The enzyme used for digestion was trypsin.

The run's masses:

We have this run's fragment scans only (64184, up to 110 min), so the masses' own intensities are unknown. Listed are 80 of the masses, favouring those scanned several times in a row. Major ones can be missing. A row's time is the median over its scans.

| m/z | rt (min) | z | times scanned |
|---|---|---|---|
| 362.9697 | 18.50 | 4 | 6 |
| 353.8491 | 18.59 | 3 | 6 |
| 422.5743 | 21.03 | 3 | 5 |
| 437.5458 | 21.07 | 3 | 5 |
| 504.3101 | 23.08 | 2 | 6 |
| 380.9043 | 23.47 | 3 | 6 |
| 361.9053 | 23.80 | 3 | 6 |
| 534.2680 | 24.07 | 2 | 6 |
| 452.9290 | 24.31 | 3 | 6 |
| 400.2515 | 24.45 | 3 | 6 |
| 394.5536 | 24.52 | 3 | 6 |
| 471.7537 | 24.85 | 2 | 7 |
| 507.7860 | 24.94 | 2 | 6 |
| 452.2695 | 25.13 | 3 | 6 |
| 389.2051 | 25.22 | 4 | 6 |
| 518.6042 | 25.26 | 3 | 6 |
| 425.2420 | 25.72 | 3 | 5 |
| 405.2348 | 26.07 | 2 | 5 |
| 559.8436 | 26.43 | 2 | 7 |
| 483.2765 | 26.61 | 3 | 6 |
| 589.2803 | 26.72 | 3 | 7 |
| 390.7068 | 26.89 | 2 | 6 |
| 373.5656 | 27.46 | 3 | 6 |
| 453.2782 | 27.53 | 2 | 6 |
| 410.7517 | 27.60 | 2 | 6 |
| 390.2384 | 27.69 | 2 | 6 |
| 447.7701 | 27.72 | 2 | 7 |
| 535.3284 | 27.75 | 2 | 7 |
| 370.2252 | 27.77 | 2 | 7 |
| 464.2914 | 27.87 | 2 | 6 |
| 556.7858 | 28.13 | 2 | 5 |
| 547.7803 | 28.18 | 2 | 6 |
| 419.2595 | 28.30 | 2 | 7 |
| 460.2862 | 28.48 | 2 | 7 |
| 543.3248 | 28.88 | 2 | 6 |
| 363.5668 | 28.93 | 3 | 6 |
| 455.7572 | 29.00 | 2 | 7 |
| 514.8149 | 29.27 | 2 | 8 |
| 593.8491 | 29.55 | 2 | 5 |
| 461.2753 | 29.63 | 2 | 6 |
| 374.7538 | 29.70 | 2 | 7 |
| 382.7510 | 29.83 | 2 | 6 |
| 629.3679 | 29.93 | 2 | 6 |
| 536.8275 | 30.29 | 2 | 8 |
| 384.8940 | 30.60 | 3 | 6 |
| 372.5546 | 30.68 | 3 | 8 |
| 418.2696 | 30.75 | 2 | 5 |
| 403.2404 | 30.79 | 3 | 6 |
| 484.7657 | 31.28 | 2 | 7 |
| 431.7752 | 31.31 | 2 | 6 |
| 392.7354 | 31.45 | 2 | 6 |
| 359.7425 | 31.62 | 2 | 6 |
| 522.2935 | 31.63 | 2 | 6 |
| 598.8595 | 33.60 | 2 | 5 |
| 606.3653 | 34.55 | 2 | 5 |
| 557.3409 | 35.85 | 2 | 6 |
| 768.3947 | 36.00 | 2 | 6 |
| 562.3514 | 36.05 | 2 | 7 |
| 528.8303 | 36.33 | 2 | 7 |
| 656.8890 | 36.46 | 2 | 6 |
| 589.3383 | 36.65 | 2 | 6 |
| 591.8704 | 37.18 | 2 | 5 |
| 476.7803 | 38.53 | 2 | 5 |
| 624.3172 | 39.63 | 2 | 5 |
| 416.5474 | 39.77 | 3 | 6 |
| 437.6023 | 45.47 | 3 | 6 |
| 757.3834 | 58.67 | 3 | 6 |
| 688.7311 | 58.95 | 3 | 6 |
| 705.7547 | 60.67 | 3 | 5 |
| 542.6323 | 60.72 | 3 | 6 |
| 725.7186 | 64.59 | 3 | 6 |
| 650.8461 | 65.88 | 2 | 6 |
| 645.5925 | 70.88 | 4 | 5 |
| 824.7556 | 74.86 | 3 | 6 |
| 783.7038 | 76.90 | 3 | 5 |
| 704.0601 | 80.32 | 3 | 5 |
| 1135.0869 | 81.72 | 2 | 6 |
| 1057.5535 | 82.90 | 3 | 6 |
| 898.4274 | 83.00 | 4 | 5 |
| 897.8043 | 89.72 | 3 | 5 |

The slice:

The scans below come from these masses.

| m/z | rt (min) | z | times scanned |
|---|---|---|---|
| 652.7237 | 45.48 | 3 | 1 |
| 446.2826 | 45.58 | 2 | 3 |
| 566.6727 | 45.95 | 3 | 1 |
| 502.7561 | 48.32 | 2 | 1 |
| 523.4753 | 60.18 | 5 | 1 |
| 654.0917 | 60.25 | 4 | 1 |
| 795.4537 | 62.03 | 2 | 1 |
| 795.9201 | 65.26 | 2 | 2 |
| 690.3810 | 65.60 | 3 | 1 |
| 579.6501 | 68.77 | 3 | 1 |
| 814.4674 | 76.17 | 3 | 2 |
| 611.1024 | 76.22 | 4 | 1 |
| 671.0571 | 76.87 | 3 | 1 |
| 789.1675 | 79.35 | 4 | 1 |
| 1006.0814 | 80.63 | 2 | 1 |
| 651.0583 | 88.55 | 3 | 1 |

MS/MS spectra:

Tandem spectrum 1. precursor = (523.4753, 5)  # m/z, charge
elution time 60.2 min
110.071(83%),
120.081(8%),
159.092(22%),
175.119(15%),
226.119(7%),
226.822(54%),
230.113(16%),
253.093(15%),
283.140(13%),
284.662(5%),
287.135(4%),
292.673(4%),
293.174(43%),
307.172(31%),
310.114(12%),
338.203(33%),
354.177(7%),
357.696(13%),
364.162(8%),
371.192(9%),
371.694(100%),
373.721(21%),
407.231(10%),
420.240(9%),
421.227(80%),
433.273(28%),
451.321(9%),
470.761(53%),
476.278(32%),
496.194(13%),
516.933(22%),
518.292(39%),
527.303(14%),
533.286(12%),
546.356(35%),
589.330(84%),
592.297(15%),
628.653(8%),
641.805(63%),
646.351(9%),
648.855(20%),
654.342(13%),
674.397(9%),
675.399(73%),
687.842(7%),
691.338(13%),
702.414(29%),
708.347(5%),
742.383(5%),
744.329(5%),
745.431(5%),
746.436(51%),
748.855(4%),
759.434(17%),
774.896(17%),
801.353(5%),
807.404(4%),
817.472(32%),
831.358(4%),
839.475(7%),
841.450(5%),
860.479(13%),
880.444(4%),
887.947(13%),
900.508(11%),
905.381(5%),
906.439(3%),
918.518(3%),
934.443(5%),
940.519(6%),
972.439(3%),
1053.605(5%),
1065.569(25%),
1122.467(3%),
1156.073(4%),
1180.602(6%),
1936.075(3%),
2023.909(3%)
Candidate peptides:
1) [TMTpro]-NGHEVVLWGHDPEHIATLER 99%
Fragment matches: y1 175.119; y4 518.292; y5 589.330; y6 702.414; y7 839.475; y7++ 420.240; y9 1065.569; y9++ 533.286; y10 1180.602; y12++ 687.842; b2 476.278; b3++ 307.172; b4 742.383; b4++ 371.694; b5 841.450; b5++ 421.227; b6 940.519; b6++ 470.761; b7 1053.605; b7++ 527.303; b9++ 648.855; b11++ 774.896; b11+++ 516.933; b13++ 887.947; b13+++ 592.297; y2-NH3 287.135; internal-HD 253.093; internal-GHD 310.114; internal-PEH 364.162; internal-WGHD 496.194; imm(H) 110.071; imm(W) 159.092

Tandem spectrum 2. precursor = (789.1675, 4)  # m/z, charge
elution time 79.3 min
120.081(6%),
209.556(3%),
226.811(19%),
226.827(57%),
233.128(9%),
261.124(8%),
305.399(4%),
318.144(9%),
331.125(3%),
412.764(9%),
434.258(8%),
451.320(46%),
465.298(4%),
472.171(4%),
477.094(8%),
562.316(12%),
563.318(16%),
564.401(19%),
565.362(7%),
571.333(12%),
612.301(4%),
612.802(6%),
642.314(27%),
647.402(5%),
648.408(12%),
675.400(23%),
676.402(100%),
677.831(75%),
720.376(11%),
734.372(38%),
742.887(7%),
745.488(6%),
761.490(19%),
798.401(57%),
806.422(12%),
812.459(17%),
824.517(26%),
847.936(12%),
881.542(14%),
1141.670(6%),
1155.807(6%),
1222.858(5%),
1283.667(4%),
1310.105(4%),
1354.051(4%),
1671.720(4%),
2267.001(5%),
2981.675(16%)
Candidate peptides:
1) [TMTpro]-ELGAHPDSGDAIQVFNGPYGPYIK[TMTpro] 99%
Fragment matches: y1 451.320; y2 564.401; y4 824.517; y4++ 412.764; y5 881.542; y7++ 571.333; b1 434.258; b4 675.400; b5 812.459; b10++ 642.314; b11++ 677.831; b12++ 734.372; b13++ 798.401; b14++ 847.936; a4 647.402; internal-PY-CO 233.128; internal-PY 261.124; internal-GPY 318.144; internal-SGDA 331.125; internal-PDSGD 472.171; imm(F) 120.081

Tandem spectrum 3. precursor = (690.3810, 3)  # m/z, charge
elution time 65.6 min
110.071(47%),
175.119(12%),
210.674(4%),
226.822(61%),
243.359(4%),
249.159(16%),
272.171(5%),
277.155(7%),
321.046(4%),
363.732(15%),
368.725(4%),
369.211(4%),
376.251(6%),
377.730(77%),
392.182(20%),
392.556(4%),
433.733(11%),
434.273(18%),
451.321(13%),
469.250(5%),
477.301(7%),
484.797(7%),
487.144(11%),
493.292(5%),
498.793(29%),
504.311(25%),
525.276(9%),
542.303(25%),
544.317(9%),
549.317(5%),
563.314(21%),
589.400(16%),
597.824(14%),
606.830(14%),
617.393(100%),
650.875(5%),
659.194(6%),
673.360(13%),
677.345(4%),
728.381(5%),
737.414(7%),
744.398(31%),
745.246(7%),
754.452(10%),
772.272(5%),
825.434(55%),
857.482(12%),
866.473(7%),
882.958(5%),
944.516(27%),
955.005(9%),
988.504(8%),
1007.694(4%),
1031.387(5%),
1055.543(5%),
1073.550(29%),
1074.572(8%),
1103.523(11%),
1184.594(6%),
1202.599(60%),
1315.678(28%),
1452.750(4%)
Candidate peptides:
1) [TMTpro]-AAGLHLQ[Deamidated]ESIAEQGALR 99%
Fragment matches: y1 175.119; y5 544.317; y6 673.360; y7 744.398; y8 857.482; y9 944.516; y10 1073.550; y11 1202.599; y12 1315.678; y13 1452.750; b1 376.251; b3 504.311; b4 617.393; b5 754.452; b5++ 377.730; b6++ 434.273; b7++ 498.793; b8++ 563.314; b9++ 606.830; y10-H2O 1055.543; y11-H2O 1184.594; b5-H2O++ 368.725; b9-H2O++ 597.824; b15-NH3++ 882.958; a4 589.400; imm(H) 110.071

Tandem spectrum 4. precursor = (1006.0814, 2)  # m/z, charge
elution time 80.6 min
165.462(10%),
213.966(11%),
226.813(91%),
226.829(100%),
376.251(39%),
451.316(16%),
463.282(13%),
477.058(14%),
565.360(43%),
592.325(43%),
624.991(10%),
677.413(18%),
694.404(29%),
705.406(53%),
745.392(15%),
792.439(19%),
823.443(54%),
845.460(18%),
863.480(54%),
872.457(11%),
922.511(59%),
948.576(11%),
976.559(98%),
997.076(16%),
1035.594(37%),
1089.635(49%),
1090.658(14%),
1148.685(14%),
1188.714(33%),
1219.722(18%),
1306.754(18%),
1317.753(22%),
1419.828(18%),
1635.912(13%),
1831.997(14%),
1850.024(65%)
Candidate peptides:
1) [TMTpro]-ASEISALIVEEGGK[TMTpro] 99%
Fragment matches: y1 451.316; y3 565.360; y4 694.404; y5 823.443; y6 922.511; y7 1035.594; y8 1148.685; y9 1219.722; y10 1306.754; y11 1419.828; y13 1635.912; b1 376.251; b2 463.282; b3 592.325; b4 705.406; b5 792.439; b6 863.480; b7 976.559; b8 1089.635; b9 1188.714; b10 1317.753; b6-H2O 845.460; a4 677.413; precursor-H2O++ 997.076

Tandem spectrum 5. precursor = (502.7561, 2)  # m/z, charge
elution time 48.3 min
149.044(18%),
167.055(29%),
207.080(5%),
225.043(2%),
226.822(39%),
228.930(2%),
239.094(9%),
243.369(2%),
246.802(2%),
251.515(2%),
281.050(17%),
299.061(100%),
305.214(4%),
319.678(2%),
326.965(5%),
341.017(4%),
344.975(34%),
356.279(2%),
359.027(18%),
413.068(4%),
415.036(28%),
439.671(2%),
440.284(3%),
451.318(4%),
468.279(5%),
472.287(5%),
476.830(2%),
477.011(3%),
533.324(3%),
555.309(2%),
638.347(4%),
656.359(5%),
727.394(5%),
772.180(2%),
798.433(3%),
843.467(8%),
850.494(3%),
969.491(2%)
Candidate peptides:
1) [TMTpro]-YSTAAGM 80%
Fragment matches: y2 207.080; b1 468.279; b2 555.309; b3 656.359; b4 727.394; b5 798.433; b3-H2O 638.347; a1 440.284; cleaved tag 305.214

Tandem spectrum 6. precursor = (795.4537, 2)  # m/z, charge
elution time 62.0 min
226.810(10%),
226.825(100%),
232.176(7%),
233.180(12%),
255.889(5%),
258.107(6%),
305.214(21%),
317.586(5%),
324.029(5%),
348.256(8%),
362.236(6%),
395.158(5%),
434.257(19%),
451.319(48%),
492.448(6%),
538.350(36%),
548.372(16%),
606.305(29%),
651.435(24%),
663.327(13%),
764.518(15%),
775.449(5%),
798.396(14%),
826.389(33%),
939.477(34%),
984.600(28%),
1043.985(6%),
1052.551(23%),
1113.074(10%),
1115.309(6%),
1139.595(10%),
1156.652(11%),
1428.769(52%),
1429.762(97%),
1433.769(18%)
Candidate peptides:
1) [TMTpro]-EGN[Deamidated]GYLLSK[TMTpro] 98%
Fragment matches: y1 451.319; y2 538.350; y3 651.435; y4 764.518; y6 984.600; y8 1156.652; b1 434.257; b3 606.305; b4 663.327; b5 826.389; b6 939.477; b7 1052.551; b8 1139.595; a5 798.396; cleaved tag 305.214

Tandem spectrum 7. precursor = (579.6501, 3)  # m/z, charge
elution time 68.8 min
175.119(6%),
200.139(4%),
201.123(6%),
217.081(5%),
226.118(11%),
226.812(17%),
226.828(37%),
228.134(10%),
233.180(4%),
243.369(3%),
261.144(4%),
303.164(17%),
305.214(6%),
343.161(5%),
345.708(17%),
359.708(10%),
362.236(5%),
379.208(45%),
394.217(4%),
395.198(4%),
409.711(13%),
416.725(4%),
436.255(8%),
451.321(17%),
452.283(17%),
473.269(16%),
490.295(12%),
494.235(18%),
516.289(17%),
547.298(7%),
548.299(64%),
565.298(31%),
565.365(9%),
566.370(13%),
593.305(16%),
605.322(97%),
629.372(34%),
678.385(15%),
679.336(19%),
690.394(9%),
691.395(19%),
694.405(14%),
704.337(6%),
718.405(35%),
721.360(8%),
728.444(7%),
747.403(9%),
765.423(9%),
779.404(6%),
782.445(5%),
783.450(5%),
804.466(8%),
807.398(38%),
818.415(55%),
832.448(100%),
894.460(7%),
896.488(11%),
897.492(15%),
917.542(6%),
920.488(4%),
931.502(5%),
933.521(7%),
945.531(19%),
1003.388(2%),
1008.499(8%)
Candidate peptides:
1) [TMTpro]-MEISENVINQVR selected as M+1 90%
Fragment matches: y1 175.119; y4 516.289; y5 629.372; y6 728.444; b1 436.255; b2 565.298; b3 678.385; b4 765.423; b5 894.460; b6 1008.499; b4-H2O 747.403; cleaved tag 305.214

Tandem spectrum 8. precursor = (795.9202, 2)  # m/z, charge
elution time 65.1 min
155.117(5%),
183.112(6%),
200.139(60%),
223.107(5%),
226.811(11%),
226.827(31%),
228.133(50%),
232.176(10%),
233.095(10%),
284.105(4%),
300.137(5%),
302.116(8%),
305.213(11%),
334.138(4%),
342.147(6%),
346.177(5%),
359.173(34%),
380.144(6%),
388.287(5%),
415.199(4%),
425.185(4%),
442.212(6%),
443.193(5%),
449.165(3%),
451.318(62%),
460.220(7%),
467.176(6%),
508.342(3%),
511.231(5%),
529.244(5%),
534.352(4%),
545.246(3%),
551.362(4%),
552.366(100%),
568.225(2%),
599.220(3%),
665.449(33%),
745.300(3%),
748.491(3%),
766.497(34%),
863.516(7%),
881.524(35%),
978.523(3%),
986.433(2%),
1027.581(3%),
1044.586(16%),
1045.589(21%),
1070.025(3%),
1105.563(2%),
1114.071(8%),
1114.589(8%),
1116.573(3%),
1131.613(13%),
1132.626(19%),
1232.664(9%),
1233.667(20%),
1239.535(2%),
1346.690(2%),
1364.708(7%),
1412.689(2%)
Candidate peptides:
1) NLMTSYDTLTK[TMTpro] 99%
Fragment matches: y1 451.318; y2 552.366; y3 665.449; y4 766.497; y5 881.524; y6 1044.586; y7 1131.613; y8 1232.664; b2 228.133; b3 359.173; b4 460.220; y2-H2O 534.352; y4-H2O 748.491; y5-H2O 863.516; y7-NH3 1114.589; y9-NH3 1346.690; b3-NH3 342.147; b4-H2O 442.212; b4-NH3 443.193; b5-H2O 529.244; a2 200.139; internal-MT 233.095; internal-LMT 346.177; internal-YDT 380.144; internal-TSYD 467.176; cleaved tag 305.213

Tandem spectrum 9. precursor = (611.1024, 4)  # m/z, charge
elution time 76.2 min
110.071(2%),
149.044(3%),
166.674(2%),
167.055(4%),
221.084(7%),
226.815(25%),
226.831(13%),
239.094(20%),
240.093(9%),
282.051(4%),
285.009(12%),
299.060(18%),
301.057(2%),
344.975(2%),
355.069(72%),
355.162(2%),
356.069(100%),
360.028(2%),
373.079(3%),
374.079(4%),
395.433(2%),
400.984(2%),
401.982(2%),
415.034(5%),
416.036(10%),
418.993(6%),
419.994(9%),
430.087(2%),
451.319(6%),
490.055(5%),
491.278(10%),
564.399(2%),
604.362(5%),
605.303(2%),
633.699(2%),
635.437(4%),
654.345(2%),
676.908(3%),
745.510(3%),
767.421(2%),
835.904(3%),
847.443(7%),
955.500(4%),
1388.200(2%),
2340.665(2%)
Candidate peptides:
1) [TMTpro]-GQ[Deamidated]IQDIEPEQIHLAIK[TMTpro] 90%
Fragment matches: y1 451.319; y2 564.399; y3 635.437; y9++ 676.908; b2 491.278; b3 604.362; b5 847.443; imm(H) 110.071

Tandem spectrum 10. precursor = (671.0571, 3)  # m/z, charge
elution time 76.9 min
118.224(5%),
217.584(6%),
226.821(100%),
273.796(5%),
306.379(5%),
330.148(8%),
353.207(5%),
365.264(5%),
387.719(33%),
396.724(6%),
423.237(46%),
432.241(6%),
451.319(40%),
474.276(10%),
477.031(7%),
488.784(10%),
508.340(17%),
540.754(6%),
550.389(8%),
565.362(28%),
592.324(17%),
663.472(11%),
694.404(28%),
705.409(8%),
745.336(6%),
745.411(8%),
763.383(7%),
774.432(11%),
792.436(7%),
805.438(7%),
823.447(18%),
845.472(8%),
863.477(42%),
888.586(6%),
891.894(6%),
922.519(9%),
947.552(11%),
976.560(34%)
The same neutral mass as scan 4, at another charge, but 4 min earlier. Recurring here: that scan's b5, b6, b7, y1, y3, y4, y5 and y6.
Candidate peptides:
1) [TMTpro]-ASEISALIVEEGGK[TMTpro] 99%
Fragment matches: y1 451.319; y2 508.340; y3 565.362; y4 694.404; y5 823.447; y6 922.519; b3 592.324; b4 705.409; b5 792.436; b6 863.477; b7 976.560; y5-H2O 805.438; b5-H2O 774.432; b6-H2O 845.472

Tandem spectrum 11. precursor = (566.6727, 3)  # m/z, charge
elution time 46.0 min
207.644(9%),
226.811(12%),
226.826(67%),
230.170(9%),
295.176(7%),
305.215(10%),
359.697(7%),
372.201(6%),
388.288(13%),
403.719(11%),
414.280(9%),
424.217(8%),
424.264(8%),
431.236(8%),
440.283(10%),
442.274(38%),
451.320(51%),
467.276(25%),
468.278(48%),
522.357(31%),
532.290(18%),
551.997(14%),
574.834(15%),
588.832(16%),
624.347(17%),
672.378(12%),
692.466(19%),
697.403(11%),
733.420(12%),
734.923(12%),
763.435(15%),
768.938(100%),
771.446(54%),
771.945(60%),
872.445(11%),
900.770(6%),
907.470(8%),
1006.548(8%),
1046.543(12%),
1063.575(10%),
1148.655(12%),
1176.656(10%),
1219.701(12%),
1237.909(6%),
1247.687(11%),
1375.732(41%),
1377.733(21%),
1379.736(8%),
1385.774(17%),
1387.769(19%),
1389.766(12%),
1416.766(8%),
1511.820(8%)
Candidate peptides:
1) [TMTpro]-DRTETVGLAK[TMTpro] 99%
Fragment matches: y1 451.320; y2 522.357; y4 692.466; b4++ 403.719; b5 907.470; b6 1006.548; b7 1063.575; b7++ 532.290; b8 1176.656; b8++ 588.832; b9 1247.687; b9++ 624.347; b7-NH3 1046.543; a8 1148.655; a9 1219.701; cleaved tag 305.215

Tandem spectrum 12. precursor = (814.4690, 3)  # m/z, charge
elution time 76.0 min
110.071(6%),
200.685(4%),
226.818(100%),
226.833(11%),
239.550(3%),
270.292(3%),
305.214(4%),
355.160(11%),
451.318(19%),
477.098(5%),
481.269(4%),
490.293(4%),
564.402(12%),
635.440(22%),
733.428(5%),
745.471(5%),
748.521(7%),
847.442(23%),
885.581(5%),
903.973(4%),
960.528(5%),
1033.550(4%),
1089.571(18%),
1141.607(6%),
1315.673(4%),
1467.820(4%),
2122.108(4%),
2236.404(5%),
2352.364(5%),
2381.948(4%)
Same neutral mass as scan 9, at another charge and at about the same time. A modification may sit on another residue here, which would move the fragments between the two sites. Shared peaks include that scan's b5, y1, y2 and y3.
Candidate peptides:
1) [TMTpro]-GQIQ[Deamidated]DIEPEQIHLAIK[TMTpro] 90%
Fragment matches: y1 451.318; y2 564.402; y3 635.440; y4 748.521; y5 885.581; b2 490.293; b5 847.442; b6 960.528; b7 1089.571; b9 1315.673; b13++ 903.973; internal-PEQ 355.160; imm(H) 110.071; cleaved tag 305.214

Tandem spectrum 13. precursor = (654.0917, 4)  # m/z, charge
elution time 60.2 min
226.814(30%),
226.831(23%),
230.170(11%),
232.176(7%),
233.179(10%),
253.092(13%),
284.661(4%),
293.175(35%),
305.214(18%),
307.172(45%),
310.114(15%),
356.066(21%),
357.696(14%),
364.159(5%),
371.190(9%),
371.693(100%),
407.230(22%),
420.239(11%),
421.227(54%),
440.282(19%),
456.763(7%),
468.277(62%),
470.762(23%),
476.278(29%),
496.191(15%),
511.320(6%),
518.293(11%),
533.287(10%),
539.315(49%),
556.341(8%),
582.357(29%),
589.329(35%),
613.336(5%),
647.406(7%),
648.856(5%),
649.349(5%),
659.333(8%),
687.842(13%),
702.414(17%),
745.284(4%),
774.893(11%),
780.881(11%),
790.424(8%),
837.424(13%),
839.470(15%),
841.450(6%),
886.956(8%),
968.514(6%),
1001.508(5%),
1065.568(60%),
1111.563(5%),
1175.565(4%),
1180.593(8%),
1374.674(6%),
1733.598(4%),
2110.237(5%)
Same neutral mass as scan 1, in a different charge state and at about the same time. Shared peaks include that scan's y5, y6, y7, y7++, y9, y9++, y10 and y12++.
Candidate peptides:
1) [TMTpro]-NGHEVVLWGHDPEHIATLER 99%
Fragment matches: y4 518.293; y5 589.329; y6 702.414; y7 839.470; y7++ 420.239; y8 968.514; y9 1065.568; y9++ 533.287; y10 1180.593; y11++ 659.333; y12 1374.674; y12++ 687.842; y13++ 780.881; y14++ 837.424; y15++ 886.956; b2 476.278; b3 613.336; b3++ 307.172; b4++ 371.693; b5 841.450; b5++ 421.227; b6++ 470.762; b9++ 648.856; b11++ 774.893; internal-HD 253.092; internal-GHD 310.114; internal-PEH 364.159; internal-WGHD 496.191; cleaved tag 305.214

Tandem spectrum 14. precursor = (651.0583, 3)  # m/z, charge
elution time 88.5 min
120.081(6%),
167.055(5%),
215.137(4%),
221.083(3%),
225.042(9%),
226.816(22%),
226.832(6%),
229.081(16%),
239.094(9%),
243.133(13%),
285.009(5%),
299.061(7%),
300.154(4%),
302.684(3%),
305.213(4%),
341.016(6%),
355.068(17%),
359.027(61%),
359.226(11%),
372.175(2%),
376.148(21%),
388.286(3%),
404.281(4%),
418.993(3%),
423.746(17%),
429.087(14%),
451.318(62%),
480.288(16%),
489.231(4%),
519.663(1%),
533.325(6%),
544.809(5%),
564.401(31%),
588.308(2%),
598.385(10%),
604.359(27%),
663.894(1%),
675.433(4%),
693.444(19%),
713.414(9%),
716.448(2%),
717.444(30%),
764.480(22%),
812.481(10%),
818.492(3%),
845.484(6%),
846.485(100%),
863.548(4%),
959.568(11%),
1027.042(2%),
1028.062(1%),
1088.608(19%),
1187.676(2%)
Candidate peptides:
1) [TMTpro]-VEALEIEVAELK[TMTpro] 99%
Fragment matches: y1 451.318; y2 564.401; y3 693.444; y4 764.480; y5 863.548; b1 404.281; b2 533.325; b3 604.359; b4 717.444; b5 846.485; b6 959.568; b7 1088.608; b8 1187.676; y3-H2O 675.433; a5 818.492; internal-LE-CO 215.137; internal-LE 243.133; internal-EVA 300.154; internal-EIE 372.175; cleaved tag 305.213

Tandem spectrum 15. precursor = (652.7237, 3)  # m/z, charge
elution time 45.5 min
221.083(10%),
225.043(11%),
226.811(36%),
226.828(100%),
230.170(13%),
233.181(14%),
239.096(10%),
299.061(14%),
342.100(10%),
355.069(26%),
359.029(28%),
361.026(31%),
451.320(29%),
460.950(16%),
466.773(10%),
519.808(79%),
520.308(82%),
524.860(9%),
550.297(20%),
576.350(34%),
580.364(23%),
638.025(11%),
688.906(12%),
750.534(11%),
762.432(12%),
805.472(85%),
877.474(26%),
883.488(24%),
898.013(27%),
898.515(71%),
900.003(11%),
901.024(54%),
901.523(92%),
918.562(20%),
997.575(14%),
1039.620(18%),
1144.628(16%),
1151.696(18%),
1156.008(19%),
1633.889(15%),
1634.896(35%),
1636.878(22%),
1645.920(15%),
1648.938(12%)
Candidate peptides:
1) [TMTpro]-GEK[TMTpro]DIPQEK[TMTpro] 95%
Fragment matches: y1 451.320; y2 580.364; y4 805.472; y5 918.562; b4++ 519.808; b5 1151.696; b5++ 576.350; b7++ 688.906; b4++ M+1 520.308

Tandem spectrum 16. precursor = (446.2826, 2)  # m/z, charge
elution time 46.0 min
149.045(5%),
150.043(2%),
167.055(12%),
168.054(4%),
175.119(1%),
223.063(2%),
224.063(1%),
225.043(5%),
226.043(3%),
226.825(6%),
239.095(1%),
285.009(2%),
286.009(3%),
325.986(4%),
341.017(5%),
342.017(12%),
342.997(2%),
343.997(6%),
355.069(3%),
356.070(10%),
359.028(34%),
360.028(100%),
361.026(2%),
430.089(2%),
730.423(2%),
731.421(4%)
Candidate peptides: none found

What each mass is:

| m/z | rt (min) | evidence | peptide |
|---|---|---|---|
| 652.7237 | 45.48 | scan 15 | [TMTpro]-GEK[TMTpro]DIPQEK[TMTpro] |
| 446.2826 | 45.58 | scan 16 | unassigned |
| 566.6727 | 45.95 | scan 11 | [TMTpro]-DRTETVGLAK[TMTpro] |
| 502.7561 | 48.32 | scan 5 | [TMTpro]-YSTAAGM (uncertain) |
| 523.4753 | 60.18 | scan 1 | [TMTpro]-NGHEVVLWGHDPEHIATLER |
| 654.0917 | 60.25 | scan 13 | [TMTpro]-NGHEVVLWGHDPEHIATLER |
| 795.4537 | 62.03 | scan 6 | [TMTpro]-EGN[Deamidated]GYLLSK[TMTpro] |
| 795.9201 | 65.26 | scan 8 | NLMTSYDTLTK[TMTpro] |
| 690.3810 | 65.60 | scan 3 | [TMTpro]-AAGLHLQ[Deamidated]ESIAEQGALR |
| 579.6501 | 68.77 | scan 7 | [TMTpro]-MEISENVINQVR selected as M+1 |
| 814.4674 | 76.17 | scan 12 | [TMTpro]-GQIQ[Deamidated]DIEPEQIHLAIK[TMTpro] |
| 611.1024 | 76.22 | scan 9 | [TMTpro]-GQ[Deamidated]IQDIEPEQIHLAIK[TMTpro] |
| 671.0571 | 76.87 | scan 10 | [TMTpro]-ASEISALIVEEGGK[TMTpro] |
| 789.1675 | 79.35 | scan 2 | [TMTpro]-ELGAHPDSGDAIQVFNGPYGPYIK[TMTpro] |
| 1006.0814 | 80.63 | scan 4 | [TMTpro]-ASEISALIVEEGGK[TMTpro] |
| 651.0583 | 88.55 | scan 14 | [TMTpro]-VEALEIEVAELK[TMTpro] |